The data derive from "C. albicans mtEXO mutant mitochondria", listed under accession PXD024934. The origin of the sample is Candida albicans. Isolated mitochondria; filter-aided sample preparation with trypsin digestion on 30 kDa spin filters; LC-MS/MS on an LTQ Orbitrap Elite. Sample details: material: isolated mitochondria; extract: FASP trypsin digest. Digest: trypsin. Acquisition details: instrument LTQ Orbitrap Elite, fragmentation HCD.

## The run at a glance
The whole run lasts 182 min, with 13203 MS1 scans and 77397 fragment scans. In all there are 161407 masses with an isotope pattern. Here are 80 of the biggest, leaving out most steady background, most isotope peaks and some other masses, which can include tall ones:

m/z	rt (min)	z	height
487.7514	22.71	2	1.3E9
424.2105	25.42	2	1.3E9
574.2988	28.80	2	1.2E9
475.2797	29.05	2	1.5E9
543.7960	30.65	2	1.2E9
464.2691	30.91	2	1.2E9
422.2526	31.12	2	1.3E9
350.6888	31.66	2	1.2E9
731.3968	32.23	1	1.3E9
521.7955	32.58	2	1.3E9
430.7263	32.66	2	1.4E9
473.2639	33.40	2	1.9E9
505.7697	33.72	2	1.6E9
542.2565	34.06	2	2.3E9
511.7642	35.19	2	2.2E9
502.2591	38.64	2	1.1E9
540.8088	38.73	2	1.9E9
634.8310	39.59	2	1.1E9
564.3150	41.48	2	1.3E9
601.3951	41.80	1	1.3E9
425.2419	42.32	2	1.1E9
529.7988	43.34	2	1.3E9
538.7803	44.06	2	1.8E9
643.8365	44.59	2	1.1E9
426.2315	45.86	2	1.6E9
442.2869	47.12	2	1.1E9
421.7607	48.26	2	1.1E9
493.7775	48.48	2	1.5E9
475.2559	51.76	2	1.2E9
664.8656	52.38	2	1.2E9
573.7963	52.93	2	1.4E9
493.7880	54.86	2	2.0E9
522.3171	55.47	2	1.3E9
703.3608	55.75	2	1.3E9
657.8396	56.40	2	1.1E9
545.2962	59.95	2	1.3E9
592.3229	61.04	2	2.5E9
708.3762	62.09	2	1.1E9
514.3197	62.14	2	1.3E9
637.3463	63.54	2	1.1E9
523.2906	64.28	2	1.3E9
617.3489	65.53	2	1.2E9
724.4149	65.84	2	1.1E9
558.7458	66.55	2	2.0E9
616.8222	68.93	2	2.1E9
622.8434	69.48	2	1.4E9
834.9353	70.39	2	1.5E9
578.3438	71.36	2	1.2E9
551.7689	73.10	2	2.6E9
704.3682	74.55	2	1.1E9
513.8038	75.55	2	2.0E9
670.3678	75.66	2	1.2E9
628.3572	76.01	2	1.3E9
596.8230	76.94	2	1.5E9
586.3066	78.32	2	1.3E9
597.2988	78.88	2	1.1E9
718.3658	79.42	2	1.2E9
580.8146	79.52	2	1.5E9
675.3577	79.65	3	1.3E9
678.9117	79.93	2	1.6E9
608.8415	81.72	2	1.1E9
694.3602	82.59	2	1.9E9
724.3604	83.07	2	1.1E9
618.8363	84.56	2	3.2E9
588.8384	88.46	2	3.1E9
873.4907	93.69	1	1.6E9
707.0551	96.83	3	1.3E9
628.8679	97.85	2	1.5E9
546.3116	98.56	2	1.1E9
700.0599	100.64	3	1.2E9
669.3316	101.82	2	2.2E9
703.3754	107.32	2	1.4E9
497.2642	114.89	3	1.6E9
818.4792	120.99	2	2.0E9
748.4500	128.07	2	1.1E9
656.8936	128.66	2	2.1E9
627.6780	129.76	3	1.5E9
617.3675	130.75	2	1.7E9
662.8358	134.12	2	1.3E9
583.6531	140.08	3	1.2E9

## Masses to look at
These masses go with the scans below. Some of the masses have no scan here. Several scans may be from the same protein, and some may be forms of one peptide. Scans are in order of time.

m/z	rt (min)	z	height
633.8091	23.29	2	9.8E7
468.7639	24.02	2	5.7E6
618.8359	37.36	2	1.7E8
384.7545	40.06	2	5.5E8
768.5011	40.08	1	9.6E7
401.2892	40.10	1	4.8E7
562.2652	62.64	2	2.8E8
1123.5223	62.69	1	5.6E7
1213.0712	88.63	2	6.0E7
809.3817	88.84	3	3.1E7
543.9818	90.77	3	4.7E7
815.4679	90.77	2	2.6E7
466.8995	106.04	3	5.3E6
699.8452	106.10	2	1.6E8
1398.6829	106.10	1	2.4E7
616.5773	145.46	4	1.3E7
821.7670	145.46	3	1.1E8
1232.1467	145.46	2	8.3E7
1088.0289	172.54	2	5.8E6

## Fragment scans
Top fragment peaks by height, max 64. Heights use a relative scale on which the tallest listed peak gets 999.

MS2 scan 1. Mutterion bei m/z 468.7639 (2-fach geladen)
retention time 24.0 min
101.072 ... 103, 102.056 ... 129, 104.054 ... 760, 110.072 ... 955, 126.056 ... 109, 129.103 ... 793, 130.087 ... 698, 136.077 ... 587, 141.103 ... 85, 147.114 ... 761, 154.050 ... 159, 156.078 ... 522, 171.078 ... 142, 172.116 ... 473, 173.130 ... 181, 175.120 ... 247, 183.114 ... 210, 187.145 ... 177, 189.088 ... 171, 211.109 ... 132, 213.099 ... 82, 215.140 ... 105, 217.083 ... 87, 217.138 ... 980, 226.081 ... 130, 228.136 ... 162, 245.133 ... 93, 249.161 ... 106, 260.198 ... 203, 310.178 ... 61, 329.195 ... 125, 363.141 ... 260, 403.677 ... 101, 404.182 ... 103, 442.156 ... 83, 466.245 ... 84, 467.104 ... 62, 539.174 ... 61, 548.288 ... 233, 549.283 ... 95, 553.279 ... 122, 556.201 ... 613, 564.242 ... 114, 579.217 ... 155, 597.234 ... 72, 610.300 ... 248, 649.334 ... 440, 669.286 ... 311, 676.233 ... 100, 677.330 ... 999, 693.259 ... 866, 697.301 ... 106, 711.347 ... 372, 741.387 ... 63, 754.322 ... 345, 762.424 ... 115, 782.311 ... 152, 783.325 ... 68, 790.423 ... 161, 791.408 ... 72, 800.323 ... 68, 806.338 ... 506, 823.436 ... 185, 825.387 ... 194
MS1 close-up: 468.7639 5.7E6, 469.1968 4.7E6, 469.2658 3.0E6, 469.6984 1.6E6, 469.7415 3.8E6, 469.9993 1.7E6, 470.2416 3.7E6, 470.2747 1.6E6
Peptide candidates:
1) IYRDEIK | 0.95
Protein: Multifunctional fusion protein (PUT2, Q5AK46)
Assignments:
102.056,immonium E
129.103,y1-H2O
130.087,y1-NH3
136.077,immonium Y
147.114,y1
249.161,a2
260.198,y2
548.288,b4
564.242,int(YRDE)
649.334,a5
677.330,b5
823.436,y6
Likely also present: LNTGSYQR/2 at m/z 469.74, with y1 175.120, b2 228.136, y3 466.245, y4 553.279, y5 610.300, y6 711.347, y7 825.387

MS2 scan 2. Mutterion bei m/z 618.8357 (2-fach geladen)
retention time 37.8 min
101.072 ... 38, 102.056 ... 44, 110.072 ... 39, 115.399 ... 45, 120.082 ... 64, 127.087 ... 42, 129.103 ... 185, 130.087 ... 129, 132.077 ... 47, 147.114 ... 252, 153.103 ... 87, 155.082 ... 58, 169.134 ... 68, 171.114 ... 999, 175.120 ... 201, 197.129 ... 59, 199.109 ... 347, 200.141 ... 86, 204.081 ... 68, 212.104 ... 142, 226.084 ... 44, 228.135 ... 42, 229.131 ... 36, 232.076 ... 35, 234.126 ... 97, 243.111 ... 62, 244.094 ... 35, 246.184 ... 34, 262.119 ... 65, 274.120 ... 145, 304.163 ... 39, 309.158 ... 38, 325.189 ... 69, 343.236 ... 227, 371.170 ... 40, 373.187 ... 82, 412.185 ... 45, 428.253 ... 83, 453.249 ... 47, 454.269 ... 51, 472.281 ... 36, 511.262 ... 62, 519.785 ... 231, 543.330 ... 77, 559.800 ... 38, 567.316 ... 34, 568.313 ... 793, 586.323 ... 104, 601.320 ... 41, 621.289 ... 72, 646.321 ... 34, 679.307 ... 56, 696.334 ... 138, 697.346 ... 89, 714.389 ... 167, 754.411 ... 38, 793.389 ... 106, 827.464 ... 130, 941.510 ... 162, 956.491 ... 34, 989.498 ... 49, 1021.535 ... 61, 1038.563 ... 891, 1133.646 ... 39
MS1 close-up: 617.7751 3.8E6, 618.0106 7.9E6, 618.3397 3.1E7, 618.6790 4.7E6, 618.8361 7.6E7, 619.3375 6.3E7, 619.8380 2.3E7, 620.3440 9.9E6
Peptide candidates:
1) TPPNLQNEPVK | 0.99
Protein: Multifunctional fusion protein (PUT2, Q5AK46)
Assignments:
101.072,immonium Q
102.056,immonium E
129.103,y1-H2O
130.087,y1-NH3
147.114,y1
169.134,int(PV-CO)
171.114,a2
197.129,int(PV)
199.109,b2
200.141,int(NL-CO)
212.104,int(PN)
226.084,int(NE-H2O)
228.135,int(NL)
243.111,int(QN)
244.094,int(NE)
246.184,y2
309.158,int(PPN)
325.189,int(PNL)
343.236,y3
453.249,int(PNLQ)
454.269,y4-H2O
472.281,y4
519.785,y9(2+)
559.800,y10-NH3(2+)
568.313,y10(2+)
586.323,y5
696.334,int(PNLQNE)
714.389,y6
827.464,y7
941.510,y8
1021.535,y9-NH3
1038.563,y9

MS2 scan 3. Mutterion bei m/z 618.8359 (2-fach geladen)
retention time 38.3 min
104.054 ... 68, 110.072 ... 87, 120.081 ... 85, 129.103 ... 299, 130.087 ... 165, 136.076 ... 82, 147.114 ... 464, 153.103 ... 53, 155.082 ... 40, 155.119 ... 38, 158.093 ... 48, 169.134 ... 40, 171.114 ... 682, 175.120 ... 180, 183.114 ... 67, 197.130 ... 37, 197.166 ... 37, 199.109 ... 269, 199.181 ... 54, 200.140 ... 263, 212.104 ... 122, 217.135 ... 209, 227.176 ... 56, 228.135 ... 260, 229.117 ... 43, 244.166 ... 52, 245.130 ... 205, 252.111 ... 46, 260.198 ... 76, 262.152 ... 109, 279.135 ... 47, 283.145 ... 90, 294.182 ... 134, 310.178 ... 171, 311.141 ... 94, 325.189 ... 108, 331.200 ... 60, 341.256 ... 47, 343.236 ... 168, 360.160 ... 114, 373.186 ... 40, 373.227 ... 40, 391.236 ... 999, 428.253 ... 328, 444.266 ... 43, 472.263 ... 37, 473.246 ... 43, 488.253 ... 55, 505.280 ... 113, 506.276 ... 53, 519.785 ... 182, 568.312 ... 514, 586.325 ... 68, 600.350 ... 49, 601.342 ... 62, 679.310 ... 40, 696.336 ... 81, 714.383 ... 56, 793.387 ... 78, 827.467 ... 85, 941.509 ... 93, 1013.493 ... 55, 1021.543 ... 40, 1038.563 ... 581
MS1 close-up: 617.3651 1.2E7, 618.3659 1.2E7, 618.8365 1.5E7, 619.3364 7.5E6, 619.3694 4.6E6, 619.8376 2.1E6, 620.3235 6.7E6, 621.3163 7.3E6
Same precursor as scan 2. The peaks in common include that scan's y3, y5, y6, y7, y8, y9, y9(2+) and y10(2+).
Peptide candidates:
1) TPPNLQNEPVK | 0.99
Protein: Multifunctional fusion protein (PUT2, Q5AK46)
Assignments:
129.103,y1-H2O
130.087,y1-NH3
147.114,y1
171.114,a2
199.109,b2
325.189,int(PNL)
343.236,y3
505.280,b5-H2O
519.785,y9(2+)
568.312,y10(2+)
586.325,y5
696.336,int(PNLQNE)
714.383,y6
827.467,y7
941.509,y8
1021.543,y9-NH3
1038.563,y9

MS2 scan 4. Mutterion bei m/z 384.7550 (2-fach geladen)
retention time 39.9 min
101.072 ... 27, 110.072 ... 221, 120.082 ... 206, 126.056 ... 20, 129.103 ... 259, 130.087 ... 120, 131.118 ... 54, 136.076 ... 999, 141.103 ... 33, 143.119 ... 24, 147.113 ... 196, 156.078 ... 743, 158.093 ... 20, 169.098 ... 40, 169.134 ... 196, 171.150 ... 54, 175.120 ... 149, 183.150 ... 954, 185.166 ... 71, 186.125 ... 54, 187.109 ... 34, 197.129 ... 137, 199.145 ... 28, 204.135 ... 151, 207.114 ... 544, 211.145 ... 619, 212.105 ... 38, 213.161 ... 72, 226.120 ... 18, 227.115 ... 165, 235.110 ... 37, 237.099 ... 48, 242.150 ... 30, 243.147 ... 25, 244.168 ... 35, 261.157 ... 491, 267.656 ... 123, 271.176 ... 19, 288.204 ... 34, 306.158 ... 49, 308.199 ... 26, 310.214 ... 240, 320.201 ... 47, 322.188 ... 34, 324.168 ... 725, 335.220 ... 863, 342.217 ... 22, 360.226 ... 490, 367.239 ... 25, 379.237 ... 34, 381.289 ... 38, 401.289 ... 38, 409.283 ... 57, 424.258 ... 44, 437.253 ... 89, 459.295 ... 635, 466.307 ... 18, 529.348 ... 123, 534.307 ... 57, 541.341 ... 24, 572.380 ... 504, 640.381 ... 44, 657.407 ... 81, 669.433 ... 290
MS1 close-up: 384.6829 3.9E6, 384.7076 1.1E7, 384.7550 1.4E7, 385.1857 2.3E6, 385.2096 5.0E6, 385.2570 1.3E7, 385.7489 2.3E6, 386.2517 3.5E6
Peptide candidates:
1) VPLVVGGK | 0.99
Protein: Multifunctional fusion protein (PUT2, Q5AK46)
Assignments:
129.103,y1-H2O
130.087,y1-NH3
147.113,y1
169.134,a2
186.125,y2-H2O
187.109,y2-NH3
197.129,b2
204.135,y2
243.147,y3-H2O
261.157,y3
310.214,b3
335.220,y7(2+)
342.217,y4-H2O
360.226,y4
381.289,a4
409.283,b4
459.295,y5
466.307,int(PLVVG)
572.380,y6
669.433,y7

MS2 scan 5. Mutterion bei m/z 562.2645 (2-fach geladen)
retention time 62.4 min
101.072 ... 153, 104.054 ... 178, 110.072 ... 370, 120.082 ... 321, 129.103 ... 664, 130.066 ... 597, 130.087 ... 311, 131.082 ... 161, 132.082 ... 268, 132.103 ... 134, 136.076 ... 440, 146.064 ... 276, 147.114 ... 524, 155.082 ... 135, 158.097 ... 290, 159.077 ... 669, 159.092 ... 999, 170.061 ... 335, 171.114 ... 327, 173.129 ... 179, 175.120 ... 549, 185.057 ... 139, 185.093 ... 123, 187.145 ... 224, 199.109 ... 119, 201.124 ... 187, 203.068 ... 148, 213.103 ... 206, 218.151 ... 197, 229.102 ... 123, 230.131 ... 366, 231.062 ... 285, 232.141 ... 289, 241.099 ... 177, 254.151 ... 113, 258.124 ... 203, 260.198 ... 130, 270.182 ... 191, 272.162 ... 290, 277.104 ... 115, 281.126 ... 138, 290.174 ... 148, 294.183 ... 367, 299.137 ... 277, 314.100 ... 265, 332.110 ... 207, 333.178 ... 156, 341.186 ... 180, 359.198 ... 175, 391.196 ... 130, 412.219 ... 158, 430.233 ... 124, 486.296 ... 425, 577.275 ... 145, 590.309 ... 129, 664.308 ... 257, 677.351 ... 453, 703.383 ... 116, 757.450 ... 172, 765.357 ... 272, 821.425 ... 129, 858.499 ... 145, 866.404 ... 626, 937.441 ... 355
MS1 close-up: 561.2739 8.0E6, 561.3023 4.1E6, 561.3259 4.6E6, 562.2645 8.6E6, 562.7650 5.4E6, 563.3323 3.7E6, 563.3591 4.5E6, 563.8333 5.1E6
Peptide candidates:
1) WATTSWTDR | 0.99
Protein: Multifunctional fusion protein (PUT2, Q5AK46)
Assignments:
159.092,immonium W
175.120,y1
230.131,a2
258.124,b2
391.196,y3
577.275,y4
664.308,y5
765.357,y6
866.404,y7
937.441,y8

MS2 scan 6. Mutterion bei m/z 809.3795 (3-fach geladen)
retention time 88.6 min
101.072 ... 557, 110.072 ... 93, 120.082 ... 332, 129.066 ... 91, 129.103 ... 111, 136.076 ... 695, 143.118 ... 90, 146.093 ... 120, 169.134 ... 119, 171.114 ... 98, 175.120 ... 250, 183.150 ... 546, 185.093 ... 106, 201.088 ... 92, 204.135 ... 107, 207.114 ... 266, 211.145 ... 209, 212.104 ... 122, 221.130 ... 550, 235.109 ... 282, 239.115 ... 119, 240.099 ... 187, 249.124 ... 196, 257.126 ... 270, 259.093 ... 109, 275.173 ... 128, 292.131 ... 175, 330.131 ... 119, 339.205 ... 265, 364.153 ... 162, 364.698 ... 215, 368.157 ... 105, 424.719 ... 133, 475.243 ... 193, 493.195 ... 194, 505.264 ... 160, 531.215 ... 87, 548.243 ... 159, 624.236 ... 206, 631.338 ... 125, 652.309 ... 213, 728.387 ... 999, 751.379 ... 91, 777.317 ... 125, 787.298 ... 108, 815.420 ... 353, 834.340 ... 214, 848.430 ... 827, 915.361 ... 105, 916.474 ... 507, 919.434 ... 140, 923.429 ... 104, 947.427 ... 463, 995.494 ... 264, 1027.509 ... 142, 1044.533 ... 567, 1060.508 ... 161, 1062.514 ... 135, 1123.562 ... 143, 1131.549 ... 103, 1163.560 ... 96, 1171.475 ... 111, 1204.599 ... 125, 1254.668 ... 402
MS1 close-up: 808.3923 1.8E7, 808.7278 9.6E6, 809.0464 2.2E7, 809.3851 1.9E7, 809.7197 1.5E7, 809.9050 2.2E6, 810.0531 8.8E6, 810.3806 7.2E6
Peptide candidates:
1) YAEEMYQQQPIQTSPGVWNR isolated at M+1 | 0.70
2) YAEEMYQQQ[Deamidated]PIQTSPGVWNR | 0.10
3) YAEEMYQQ[Deamidated]QPIQTSPGVWNR | 0.10
Protein: Multifunctional fusion protein (PUT2, Q5AK46)
Assignments for the leading candidate:
101.072,immonium Q
136.076,immonium Y
175.120,y1
183.150,int(PI-CO)
185.093,int(SP)
201.088,int(AE)
207.114,a2
211.145,int(PI)
235.109,b2
257.126,int(QQ)
259.093,int(EE)
292.131,int(YQ)
330.131,int(AEE)
339.205,int(QPI)
364.153,b3
364.698,y6(2+)
475.243,y3
493.195,b4
624.236,b5
631.338,y5
728.387,y6
787.298,b6
815.420,y7
915.361,b7
916.474,y8
1027.509,y9-NH3
1044.533,y9
1131.549,y19(2+)
1171.475,b9
1254.668,y11

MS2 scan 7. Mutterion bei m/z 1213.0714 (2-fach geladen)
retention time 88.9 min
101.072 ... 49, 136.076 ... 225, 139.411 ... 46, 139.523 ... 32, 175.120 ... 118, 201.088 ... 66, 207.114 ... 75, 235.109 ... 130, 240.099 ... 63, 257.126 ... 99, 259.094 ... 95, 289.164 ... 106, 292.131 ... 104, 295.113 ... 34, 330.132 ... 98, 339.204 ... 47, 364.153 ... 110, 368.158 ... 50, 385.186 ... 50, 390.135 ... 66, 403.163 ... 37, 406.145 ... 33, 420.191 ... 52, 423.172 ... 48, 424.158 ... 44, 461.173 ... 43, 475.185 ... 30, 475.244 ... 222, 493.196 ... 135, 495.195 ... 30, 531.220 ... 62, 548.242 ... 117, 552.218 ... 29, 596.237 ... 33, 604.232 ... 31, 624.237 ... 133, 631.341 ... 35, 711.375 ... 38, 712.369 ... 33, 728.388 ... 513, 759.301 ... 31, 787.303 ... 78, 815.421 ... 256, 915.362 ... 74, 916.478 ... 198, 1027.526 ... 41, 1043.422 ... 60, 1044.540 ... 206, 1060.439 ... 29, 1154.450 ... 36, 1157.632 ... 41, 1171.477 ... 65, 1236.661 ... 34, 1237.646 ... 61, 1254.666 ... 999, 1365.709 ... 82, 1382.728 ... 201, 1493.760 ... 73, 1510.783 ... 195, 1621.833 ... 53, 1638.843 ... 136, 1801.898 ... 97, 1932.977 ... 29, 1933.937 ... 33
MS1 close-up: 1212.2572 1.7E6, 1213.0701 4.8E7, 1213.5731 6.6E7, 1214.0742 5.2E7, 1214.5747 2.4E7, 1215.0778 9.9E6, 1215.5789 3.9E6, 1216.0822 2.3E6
Peptide candidates:
1) YAEEMYQQQPIQTSPGVWNR | 0.99
Protein: Multifunctional fusion protein (PUT2, Q5AK46)
Assignments:
101.072,immonium Q
136.076,immonium Y
175.120,y1
201.088,int(AE)
207.114,a2
235.109,b2
257.126,int(QQ)
259.094,int(EE)
289.164,y2
292.131,int(YQ)
295.113,int(MY)
330.132,int(AEE)
339.204,int(QPI)
364.153,b3
385.186,int(QQQ)
390.135,int(EEM)
406.145,int(EMY-H2O)
420.191,int(YQQ)
423.172,int(MYQ)
424.158,int(EMY)
461.173,int(AEEM)
475.185,b4-H2O
475.244,y3
493.196,b4
552.218,int(EMYQ)
624.237,b5
631.341,y5
728.388,y6
759.301,a6
787.303,b6
815.421,y7
915.362,b7
916.478,y8
1043.422,b8
1154.450,b9-NH3
1171.477,b9
1236.661,y11-H2O
1237.646,y11-NH3
1254.666,y11
1365.709,y12-NH3
1382.728,y12
1493.760,y13-NH3
1510.783,y13
1638.843,y14
1801.898,y15

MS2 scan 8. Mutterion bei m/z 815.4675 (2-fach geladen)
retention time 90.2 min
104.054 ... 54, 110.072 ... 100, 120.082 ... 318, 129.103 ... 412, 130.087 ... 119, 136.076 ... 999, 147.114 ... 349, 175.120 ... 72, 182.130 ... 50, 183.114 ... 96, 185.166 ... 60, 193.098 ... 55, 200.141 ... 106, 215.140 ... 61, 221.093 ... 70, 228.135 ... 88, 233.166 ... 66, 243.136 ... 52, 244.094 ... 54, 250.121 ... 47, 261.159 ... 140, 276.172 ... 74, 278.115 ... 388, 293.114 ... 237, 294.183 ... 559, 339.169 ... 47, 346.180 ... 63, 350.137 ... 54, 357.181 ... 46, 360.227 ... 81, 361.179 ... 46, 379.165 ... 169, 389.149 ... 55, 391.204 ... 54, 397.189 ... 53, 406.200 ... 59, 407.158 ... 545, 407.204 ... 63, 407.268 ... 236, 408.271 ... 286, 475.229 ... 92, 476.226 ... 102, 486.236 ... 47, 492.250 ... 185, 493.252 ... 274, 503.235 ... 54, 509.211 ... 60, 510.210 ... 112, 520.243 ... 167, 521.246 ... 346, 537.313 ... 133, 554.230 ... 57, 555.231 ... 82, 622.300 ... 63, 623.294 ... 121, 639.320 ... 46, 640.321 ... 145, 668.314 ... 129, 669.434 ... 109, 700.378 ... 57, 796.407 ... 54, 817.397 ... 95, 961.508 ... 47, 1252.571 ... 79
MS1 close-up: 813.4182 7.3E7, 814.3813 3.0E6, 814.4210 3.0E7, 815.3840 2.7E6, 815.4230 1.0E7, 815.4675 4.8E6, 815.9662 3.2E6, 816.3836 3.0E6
Compared with scan 4, this peptide measures about 861.42 Da heavier. Shared peaks include scan 4's y1, y3, y4 and y7.
Peptide candidates:
1) FTDEGALKVPLVVGGK | 0.90
Protein: Multifunctional fusion protein (PUT2, Q5AK46)
Assignments:
120.082,immonium F
129.103,y1-H2O
130.087,y1-NH3
147.114,y1
261.159,y3
360.227,y4
669.434,y7
961.508,b9

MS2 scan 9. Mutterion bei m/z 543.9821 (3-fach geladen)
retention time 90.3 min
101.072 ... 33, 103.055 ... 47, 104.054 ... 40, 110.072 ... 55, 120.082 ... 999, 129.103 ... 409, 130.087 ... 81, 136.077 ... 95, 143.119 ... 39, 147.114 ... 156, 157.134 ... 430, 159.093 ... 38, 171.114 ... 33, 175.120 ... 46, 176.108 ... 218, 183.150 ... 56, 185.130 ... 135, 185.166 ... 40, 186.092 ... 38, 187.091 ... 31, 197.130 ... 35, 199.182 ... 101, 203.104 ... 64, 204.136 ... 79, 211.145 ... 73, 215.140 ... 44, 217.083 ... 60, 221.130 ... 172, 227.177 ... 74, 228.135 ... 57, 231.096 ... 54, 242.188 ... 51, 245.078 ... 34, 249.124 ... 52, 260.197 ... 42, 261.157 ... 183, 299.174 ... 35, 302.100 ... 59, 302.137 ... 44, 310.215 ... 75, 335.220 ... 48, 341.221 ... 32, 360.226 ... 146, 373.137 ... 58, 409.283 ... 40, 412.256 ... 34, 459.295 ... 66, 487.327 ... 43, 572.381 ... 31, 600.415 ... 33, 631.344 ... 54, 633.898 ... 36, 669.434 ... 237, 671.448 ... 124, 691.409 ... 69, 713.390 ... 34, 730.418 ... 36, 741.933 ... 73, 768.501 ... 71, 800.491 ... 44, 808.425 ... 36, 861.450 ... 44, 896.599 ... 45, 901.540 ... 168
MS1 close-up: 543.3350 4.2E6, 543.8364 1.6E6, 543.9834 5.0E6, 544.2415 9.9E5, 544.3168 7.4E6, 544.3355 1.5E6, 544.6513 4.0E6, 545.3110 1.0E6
Same neutral mass as scan 8, in a different charge state and at about the same time. Shared peaks include scan 8's y1, y3, y4 and y7.
Peptide candidates:
1) FTDEGALKVPLVVGGK | 0.99
Protein: Multifunctional fusion protein (PUT2, Q5AK46)
Assignments:
120.082,immonium F
129.103,y1-H2O
130.087,y1-NH3
147.114,y1
183.150,int(PL-CO)
197.130,int(VP)
204.136,y2
211.145,int(PL)
217.083,int(TD)
221.130,a2
242.188,int(LK)
245.078,int(DE)
249.124,b2
261.157,y3
302.100,int(DEG)
310.215,int(VPL)
335.220,y7(2+)
360.226,y4
373.137,int(DEGA)
409.283,int(VPLV)
459.295,y5
572.381,y6
633.898,y13(2+)
669.434,y7
691.409,y14(2+)
741.933,y15(2+)
768.501,y8
896.599,y9
Likely also present: AITEAINLIK/2 at m/z 543.34, with b2 185.130, y2 260.197, y4 487.327, y5 600.415, y6 671.448, b7 713.390, y7 800.491, y8 901.540

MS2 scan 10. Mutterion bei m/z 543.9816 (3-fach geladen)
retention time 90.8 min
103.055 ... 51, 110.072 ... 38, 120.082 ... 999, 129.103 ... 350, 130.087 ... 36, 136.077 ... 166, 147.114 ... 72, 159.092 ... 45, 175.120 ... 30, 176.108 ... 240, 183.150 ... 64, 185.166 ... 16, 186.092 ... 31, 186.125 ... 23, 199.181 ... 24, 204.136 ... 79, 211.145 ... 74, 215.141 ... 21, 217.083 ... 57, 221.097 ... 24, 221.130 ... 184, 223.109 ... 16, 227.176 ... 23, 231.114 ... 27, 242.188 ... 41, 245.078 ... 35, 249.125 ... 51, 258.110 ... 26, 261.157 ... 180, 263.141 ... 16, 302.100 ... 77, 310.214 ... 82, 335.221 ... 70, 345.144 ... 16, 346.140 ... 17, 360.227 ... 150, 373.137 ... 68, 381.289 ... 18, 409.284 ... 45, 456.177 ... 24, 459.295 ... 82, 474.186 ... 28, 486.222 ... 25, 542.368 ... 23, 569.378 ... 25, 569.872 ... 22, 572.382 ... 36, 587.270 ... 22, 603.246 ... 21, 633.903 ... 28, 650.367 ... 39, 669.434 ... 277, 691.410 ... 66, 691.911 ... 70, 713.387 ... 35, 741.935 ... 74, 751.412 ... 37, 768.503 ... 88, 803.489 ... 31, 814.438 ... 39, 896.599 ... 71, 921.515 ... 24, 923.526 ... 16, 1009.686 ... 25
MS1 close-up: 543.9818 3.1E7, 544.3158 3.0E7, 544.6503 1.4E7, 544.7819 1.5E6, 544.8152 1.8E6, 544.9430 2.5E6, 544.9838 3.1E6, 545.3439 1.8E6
Same precursor as scan 9. Shared peaks include that scan's y6, y7, y7(2+), y8, y9, y13(2+), y14(2+) and y15(2+).
Peptide candidates:
1) FTDEGALKVPLVVGGK | 0.99
Protein: Multifunctional fusion protein (PUT2, Q5AK46)
Assignments:
120.082,immonium F
129.103,y1-H2O
130.087,y1-NH3
147.114,y1
183.150,int(PL-CO)
186.125,y2-H2O
204.136,y2
211.145,int(PL)
217.083,int(TD)
221.130,a2
231.114,b2-H2O
242.188,int(LK)
245.078,int(DE)
249.125,b2
258.110,int(EGA)
261.157,y3
302.100,int(DEG)
310.214,int(VPL)
335.221,y7(2+)
346.140,b3-H2O
360.227,y4
373.137,int(DEGA)
409.284,int(VPLV)
459.295,y5
569.378,y12(2+)
572.382,y6
603.246,b6-H2O
633.903,y13(2+)
669.434,y7
691.410,y14(2+)
691.911,y14(2+)+i
741.935,y15(2+)
768.503,y8
896.599,y9
1009.686,y10

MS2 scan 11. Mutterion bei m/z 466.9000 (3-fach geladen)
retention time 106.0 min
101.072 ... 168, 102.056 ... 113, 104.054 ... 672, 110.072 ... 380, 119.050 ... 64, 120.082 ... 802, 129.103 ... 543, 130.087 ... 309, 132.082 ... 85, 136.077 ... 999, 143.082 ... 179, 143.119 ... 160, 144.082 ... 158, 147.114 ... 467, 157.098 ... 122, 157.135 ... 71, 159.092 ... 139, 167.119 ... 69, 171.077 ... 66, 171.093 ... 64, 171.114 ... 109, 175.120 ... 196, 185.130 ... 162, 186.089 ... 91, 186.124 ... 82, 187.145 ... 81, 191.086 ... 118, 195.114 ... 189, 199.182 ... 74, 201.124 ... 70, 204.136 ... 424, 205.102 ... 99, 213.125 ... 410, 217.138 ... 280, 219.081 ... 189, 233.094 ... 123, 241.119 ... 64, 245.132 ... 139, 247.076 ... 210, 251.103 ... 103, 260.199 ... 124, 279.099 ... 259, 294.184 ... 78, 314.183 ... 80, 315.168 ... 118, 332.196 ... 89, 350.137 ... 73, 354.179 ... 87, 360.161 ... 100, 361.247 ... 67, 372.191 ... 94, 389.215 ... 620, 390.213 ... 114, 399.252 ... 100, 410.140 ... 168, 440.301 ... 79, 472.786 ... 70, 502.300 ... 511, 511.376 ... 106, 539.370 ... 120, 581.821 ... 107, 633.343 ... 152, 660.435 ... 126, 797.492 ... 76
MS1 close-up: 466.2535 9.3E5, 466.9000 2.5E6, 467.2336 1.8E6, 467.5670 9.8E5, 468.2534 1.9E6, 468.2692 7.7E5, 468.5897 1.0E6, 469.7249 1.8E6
Peptide candidates:
1) YDMLAATMLGQGK | 0.99
Protein: Multifunctional fusion protein (PUT2, Q5AK46)
Assignments:
101.072,immonium Q
104.054,immonium M
129.103,y1-H2O
130.087,y1-NH3
136.077,immonium Y
143.082,int(AA)
143.119,int(LG-CO)
147.114,y1
157.135,int(LA-CO)
171.114,int(LG)
185.130,int(LA)
186.089,int(GQ)
186.124,y2-H2O
195.114,y4(2+)
204.136,y2
217.138,int(ML-CO)
219.081,int(DM-CO)
245.132,int(ML)
247.076,int(DM)
251.103,a2
279.099,b2
314.183,y3-H2O
315.168,y3-NH3
332.196,y3
360.161,int(DML)
372.191,y4-NH3
389.215,y4
410.140,b3
502.300,y5
633.343,y6

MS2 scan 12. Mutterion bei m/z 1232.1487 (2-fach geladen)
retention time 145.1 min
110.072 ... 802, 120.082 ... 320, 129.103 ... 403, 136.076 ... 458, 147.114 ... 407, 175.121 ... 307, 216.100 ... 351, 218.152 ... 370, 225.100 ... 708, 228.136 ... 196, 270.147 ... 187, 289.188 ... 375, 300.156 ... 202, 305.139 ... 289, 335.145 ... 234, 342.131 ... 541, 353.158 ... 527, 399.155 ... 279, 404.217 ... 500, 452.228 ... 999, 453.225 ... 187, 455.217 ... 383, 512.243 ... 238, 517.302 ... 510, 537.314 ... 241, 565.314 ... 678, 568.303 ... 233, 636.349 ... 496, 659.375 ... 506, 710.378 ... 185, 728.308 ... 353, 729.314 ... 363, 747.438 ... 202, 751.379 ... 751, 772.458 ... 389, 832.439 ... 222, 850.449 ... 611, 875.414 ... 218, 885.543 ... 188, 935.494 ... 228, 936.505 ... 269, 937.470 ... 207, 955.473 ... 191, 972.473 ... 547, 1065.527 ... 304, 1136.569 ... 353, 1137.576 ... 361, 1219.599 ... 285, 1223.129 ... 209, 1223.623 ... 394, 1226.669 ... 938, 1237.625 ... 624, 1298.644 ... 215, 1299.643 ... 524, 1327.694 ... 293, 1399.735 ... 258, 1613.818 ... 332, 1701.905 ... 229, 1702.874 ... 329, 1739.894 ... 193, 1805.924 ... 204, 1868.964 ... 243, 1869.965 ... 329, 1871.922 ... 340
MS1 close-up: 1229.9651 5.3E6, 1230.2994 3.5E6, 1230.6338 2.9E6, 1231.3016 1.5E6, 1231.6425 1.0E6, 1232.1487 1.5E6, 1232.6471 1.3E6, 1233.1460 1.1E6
Peptide candidates:
1) HSQVLADVSQATPEDIIAAIDAAK | 0.99
Protein: Multifunctional fusion protein (PUT2, Q5AK46)
Assignments:
110.072,immonium H
129.103,y1-H2O
147.114,y1
216.100,int(SQ)
218.152,y2
225.100,b2
228.136,int(QV)
270.147,int(ATP)
289.188,y3
300.156,int(LAD)
335.145,b3-H2O
342.131,int(PED)
353.158,b3
404.217,y4
452.228,b4
455.217,int(PEDI)
517.302,y5
537.314,a5
565.314,b5
568.303,int(PEDII)
636.349,b6
659.375,y7
751.379,b7
772.458,y8
832.439,b8-H2O
850.449,b8
885.543,y9
937.470,b9
1065.527,b10
1136.569,b11
1137.576,b11+i
1219.599,b12-H2O
1223.129,p-H2O(2+)
1223.623,p-NH3(2+)
1226.669,y12
1237.625,b12
1327.694,y13

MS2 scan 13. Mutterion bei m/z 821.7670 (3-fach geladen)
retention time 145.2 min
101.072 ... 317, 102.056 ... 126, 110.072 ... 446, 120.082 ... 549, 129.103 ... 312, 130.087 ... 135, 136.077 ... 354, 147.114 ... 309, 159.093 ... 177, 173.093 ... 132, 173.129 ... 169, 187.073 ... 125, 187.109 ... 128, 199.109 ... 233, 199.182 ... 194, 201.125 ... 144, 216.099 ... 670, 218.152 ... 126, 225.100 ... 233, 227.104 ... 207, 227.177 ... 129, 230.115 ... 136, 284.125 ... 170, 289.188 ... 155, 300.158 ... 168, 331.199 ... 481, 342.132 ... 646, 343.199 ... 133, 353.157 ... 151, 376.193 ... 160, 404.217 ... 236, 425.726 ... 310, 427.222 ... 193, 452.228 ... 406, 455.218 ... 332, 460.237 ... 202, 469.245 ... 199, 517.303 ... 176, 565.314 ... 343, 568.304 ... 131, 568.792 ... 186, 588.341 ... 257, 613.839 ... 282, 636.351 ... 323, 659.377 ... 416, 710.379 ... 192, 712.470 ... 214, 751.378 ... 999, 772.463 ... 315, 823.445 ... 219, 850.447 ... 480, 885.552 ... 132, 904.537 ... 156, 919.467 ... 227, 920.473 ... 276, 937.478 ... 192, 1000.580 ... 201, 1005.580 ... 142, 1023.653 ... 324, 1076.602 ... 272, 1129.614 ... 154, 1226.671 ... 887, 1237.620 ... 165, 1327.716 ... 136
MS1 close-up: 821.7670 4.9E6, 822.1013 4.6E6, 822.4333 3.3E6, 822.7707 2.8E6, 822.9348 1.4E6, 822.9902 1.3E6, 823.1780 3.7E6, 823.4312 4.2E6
Same neutral mass as scan 12, in a different charge state and at about the same time. The peaks in common include that scan's y3, y4, y5, y7, y8, y9, y12 and y13.
Peptide candidates:
1) HSQVLADVSQATPEDIIAAIDAAK | 0.99
Protein: Multifunctional fusion protein (PUT2, Q5AK46)
Assignments:
101.072,immonium Q
102.056,immonium E
110.072,immonium H
129.103,y1-H2O
130.087,y1-NH3
147.114,y1
173.093,int(AT)
187.073,int(AD)
187.109,int(VS)
199.109,int(TP)
199.182,int(II-CO)
201.125,y2-NH3
216.099,int(SQ)
218.152,y2
225.100,b2
227.104,int(PE)
227.177,int(II)
289.188,y3
300.158,int(LAD)
342.132,int(PED)
353.157,b3
376.193,b7(2+)
404.217,y4
425.726,b8(2+)
452.228,b4
455.218,int(PEDI)
460.237,b9-H2O(2+)
469.245,b9(2+)
517.303,y5
565.314,b5
568.304,int(PEDII)
568.792,b11(2+)
588.341,y6
613.839,y12(2+)
636.351,b6
659.377,y7
751.378,b7
772.463,y8
850.447,b8
885.552,y9
919.467,b9-H2O
937.478,b9
1000.580,y10
1129.614,y11
1226.671,y12
1237.620,b12
1327.716,y13

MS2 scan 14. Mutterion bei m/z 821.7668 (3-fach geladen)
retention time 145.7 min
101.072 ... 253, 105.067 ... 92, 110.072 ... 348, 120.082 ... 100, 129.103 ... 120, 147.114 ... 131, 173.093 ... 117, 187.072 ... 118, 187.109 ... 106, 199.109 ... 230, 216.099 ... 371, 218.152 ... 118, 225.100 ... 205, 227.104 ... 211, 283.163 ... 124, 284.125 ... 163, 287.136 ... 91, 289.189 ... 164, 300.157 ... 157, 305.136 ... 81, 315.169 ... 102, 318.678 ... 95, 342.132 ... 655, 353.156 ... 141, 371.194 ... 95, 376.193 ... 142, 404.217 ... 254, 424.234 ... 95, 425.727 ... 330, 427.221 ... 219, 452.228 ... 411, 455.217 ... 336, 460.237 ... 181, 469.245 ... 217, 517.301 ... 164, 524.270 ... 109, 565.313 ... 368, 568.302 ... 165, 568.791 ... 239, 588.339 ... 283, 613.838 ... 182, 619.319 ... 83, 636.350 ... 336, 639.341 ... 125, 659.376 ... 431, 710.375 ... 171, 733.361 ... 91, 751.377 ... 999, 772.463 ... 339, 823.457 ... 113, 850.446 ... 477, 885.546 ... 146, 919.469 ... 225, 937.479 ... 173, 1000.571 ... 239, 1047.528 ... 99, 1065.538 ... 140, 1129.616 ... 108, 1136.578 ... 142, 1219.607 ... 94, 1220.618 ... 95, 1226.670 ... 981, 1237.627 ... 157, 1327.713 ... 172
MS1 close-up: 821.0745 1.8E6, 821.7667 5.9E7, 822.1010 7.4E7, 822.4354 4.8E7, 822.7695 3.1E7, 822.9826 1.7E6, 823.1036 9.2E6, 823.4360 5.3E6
Same precursor as scan 13. Shared peaks include scan 13's y7, y8, y9, y10, y11, y12, y12(2+) and y13.
Peptide candidates:
1) HSQVLADVSQATPEDIIAAIDAAK | 0.99
Protein: Multifunctional fusion protein (PUT2, Q5AK46)
Assignments:
101.072,immonium Q
110.072,immonium H
129.103,y1-H2O
147.114,y1
173.093,int(AT)
187.072,int(AD)
187.109,int(VS)
199.109,int(TP)
216.099,int(SQ)
218.152,y2
225.100,b2
227.104,int(PE)
283.163,b5(2+)
287.136,int(SQA)
289.189,y3
300.157,int(LAD)
315.169,int(SQV)
318.678,b6(2+)
342.132,int(PED)
353.156,b3
371.194,int(AAID)
376.193,b7(2+)
404.217,y4
424.234,a4
425.727,b8(2+)
452.228,b4
455.217,int(PEDI)
460.237,b9-H2O(2+)
469.245,b9(2+)
517.301,y5
524.270,b10-H2O(2+)
565.313,b5
568.302,int(PEDII)
568.791,b11(2+)
588.339,y6
613.838,y12(2+)
619.319,b12(2+)
636.350,b6
639.341,int(PEDIIA)
659.376,y7
733.361,b7-H2O
751.377,b7
772.463,y8
850.446,b8
885.546,y9
919.469,b9-H2O
937.479,b9
1000.571,y10
1047.528,b10-H2O
1065.538,b10
1129.616,y11
1136.578,b11
1219.607,b12-H2O
1220.618,b12-H2O+i
1226.670,y12
1237.627,b12
1327.713,y13

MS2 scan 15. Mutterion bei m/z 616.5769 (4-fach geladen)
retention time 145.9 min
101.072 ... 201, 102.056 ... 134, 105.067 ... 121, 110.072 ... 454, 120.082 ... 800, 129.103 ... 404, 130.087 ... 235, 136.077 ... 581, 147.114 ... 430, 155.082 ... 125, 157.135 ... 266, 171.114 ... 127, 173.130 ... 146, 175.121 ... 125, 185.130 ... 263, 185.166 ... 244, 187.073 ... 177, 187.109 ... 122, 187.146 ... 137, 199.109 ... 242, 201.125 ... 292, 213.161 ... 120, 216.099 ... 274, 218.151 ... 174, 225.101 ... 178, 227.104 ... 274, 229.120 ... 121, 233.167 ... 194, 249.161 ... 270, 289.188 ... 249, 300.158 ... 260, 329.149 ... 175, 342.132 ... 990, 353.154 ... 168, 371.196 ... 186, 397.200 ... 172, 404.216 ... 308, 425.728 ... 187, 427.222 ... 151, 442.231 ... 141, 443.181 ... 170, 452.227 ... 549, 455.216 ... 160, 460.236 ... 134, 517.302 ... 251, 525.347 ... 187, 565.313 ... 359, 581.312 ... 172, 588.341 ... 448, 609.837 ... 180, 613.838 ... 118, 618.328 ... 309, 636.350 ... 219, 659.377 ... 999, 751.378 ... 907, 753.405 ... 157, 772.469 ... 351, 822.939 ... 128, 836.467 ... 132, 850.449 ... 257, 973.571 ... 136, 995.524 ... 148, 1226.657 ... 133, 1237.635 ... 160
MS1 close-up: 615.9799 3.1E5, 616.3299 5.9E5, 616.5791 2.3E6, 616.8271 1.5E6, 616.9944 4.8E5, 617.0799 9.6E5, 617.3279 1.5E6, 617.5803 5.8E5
Same neutral mass as scan 14, in a different charge state and at about the same time. Recurring here: that scan's y3, y4, y5, y6, y7, y8, y12 and y12(2+).
Peptide candidates:
1) HSQVLADVSQATPEDIIAAIDAAK | 0.99
Protein: Multifunctional fusion protein (PUT2, Q5AK46)
Assignments:
101.072,immonium Q
102.056,immonium E
110.072,immonium H
129.103,y1-H2O
130.087,y1-NH3
147.114,y1
157.135,int(LA-CO)
171.114,int(TP-CO)
185.130,int(LA)
185.166,int(VL-CO)
187.073,int(AD)
187.109,int(VS)
199.109,int(TP)
201.125,y2-NH3
213.161,int(VL)
216.099,int(SQ)
218.151,y2
225.101,b2
227.104,int(PE)
229.120,int(DI)
289.188,y3
300.158,int(LAD)
342.132,int(PED)
353.154,b3
371.196,int(AAID)
404.216,y4
425.728,b8(2+)
443.181,int(TPED)
452.227,b4
455.216,int(PEDI)
460.236,b9-H2O(2+)
517.302,y5
565.313,b5
588.341,y6
613.838,y12(2+)
636.350,b6
659.377,y7
751.378,b7
772.469,y8
850.449,b8
1226.657,y12
1237.635,b12

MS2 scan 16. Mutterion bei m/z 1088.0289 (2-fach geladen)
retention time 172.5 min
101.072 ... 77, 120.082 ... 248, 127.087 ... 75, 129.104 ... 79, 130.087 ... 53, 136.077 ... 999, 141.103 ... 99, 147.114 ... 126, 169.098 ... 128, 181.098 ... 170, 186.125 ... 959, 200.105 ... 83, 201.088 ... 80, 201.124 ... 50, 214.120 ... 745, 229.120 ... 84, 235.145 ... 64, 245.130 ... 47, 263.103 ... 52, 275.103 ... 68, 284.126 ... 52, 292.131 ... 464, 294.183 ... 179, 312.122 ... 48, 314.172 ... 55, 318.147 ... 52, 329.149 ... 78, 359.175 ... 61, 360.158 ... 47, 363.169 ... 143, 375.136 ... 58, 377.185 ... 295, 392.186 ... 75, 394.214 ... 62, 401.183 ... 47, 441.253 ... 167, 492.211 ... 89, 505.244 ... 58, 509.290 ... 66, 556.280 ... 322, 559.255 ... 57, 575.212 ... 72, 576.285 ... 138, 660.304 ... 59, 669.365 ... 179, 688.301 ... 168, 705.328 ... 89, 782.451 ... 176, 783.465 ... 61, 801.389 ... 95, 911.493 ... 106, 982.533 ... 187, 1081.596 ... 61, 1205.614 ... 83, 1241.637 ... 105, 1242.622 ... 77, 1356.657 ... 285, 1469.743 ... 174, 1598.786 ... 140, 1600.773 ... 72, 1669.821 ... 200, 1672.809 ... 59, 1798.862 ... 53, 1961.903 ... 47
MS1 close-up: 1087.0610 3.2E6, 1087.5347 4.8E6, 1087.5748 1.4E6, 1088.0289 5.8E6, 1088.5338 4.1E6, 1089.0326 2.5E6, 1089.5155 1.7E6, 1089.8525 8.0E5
Peptide candidates:
1) NVYQAEIDC[Carbamidomethyl]VAELIDFFK isolated at M+1 | 0.99
Protein: Multifunctional fusion protein (PUT2, Q5AK46)
Assignments:
101.072,immonium Q
120.082,immonium F
129.104,y1-H2O
130.087,y1-NH3
136.077,immonium Y
147.114,y1
186.125,a2
200.105,int(QA)
201.088,int(AE)
201.124,int(ID-CO)
214.120,b2
229.120,int(ID)
263.103,int(DF)
292.131,int(YQ)
294.183,y2
314.172,int(AEI)
329.149,int(QAE)
359.175,b3-H2O
360.158,b3-NH3
363.169,int(YQA)
375.136,int(DC[Carbamidomethyl]V)
377.185,b3
441.253,y3
492.211,int(YQAE)
505.244,b4
556.280,y4
559.255,b5-NH3
576.285,b5
669.365,y5
688.301,b6-NH3
705.328,b6
782.451,y6
801.389,b7-NH3
911.493,y7
982.533,y8
1081.596,y9
1241.637,y10
1356.657,y11
1469.743,y12
1598.786,y13
1600.773,b14-H2O
1669.821,y14

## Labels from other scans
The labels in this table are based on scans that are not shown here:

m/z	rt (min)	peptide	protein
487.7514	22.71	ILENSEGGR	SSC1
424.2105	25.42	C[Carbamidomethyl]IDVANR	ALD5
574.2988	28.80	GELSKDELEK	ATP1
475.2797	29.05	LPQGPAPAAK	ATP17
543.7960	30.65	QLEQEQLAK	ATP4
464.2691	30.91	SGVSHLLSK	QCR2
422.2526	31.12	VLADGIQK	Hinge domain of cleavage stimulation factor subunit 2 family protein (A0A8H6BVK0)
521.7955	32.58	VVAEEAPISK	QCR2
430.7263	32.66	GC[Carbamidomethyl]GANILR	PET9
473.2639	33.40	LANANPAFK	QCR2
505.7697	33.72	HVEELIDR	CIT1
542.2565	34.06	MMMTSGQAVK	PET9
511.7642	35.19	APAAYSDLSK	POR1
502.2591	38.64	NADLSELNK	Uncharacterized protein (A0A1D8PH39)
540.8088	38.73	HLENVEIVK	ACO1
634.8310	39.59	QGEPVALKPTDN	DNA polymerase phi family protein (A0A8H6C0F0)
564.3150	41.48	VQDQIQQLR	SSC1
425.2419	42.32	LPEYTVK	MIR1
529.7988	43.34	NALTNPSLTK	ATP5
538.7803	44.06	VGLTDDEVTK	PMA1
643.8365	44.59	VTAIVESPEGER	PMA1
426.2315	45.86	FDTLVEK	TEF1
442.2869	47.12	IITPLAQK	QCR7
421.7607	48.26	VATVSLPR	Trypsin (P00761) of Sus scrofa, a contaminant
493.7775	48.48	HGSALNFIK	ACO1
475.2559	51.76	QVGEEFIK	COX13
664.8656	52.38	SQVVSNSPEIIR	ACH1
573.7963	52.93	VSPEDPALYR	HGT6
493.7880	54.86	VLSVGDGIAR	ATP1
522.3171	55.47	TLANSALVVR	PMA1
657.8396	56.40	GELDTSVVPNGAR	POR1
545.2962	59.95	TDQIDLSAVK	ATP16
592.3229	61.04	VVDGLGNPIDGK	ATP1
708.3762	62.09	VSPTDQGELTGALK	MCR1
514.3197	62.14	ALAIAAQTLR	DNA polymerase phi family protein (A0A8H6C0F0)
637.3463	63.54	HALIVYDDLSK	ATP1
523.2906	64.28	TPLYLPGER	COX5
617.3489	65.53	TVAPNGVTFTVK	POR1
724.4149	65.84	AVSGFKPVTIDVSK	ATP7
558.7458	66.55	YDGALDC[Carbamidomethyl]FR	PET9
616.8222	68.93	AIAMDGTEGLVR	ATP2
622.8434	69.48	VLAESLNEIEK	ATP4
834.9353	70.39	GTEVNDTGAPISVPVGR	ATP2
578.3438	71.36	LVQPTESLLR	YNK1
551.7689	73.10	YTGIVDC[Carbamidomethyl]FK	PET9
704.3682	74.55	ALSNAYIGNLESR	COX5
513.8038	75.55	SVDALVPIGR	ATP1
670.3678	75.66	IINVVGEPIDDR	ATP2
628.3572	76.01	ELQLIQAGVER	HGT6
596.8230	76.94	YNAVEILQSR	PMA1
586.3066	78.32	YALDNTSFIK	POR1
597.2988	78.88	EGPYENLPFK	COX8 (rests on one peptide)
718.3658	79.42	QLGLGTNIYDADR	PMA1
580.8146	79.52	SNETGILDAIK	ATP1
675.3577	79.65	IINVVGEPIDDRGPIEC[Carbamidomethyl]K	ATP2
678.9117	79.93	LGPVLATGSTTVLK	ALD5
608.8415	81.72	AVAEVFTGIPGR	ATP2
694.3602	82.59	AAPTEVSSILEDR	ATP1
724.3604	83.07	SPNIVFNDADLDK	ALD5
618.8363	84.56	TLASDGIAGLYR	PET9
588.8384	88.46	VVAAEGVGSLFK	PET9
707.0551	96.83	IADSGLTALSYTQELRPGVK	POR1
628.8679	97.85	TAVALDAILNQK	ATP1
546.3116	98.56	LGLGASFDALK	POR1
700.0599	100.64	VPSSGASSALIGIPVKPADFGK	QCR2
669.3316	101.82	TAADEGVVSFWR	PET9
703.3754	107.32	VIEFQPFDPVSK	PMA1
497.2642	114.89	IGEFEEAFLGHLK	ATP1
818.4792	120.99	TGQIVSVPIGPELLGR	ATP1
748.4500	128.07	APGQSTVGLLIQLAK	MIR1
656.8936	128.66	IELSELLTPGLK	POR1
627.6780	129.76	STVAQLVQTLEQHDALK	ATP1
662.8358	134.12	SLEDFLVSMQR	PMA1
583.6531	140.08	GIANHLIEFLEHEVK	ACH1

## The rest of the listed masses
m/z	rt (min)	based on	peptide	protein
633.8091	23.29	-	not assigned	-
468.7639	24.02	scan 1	IYRDEIK	PUT2
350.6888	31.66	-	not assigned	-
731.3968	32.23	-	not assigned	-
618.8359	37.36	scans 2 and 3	TPPNLQNEPVK	PUT2
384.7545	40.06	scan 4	VPLVVGGK	PUT2
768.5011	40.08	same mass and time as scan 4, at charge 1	VPLVVGGK	PUT2
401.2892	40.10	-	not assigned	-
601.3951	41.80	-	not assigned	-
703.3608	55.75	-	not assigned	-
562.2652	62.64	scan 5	WATTSWTDR	PUT2
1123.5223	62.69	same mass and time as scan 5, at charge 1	WATTSWTDR	PUT2
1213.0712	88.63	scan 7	YAEEMYQQQPIQTSPGVWNR	PUT2
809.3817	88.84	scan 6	YAEEMYQQQPIQTSPGVWNR isolated at M+1 (uncertain)	PUT2
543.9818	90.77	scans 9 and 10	FTDEGALKVPLVVGGK	PUT2
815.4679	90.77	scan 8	FTDEGALKVPLVVGGK	PUT2
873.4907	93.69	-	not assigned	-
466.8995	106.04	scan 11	YDMLAATMLGQGK	PUT2
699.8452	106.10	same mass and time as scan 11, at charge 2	YDMLAATMLGQGK	PUT2
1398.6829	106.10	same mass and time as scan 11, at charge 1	YDMLAATMLGQGK	PUT2
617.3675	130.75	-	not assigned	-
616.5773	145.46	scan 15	HSQVLADVSQATPEDIIAAIDAAK	PUT2
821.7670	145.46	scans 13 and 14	HSQVLADVSQATPEDIIAAIDAAK	PUT2
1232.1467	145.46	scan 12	HSQVLADVSQATPEDIIAAIDAAK	PUT2
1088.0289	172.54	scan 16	NVYQAEIDC[Carbamidomethyl]VAELIDFFK isolated at M+1	PUT2

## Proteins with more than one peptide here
- Scans 1, 2, 3, 4, 5, 6, 7, 8, 9, 10, 11, 12, 13, 14, 15 and 16: 9 peptides of Multifunctional fusion protein (PUT2, Q5AK46). These scans cover residues 52-62, 82-97, 99-105, 113-136, 142-150, 167-197 and 202-221 of its 595 residues.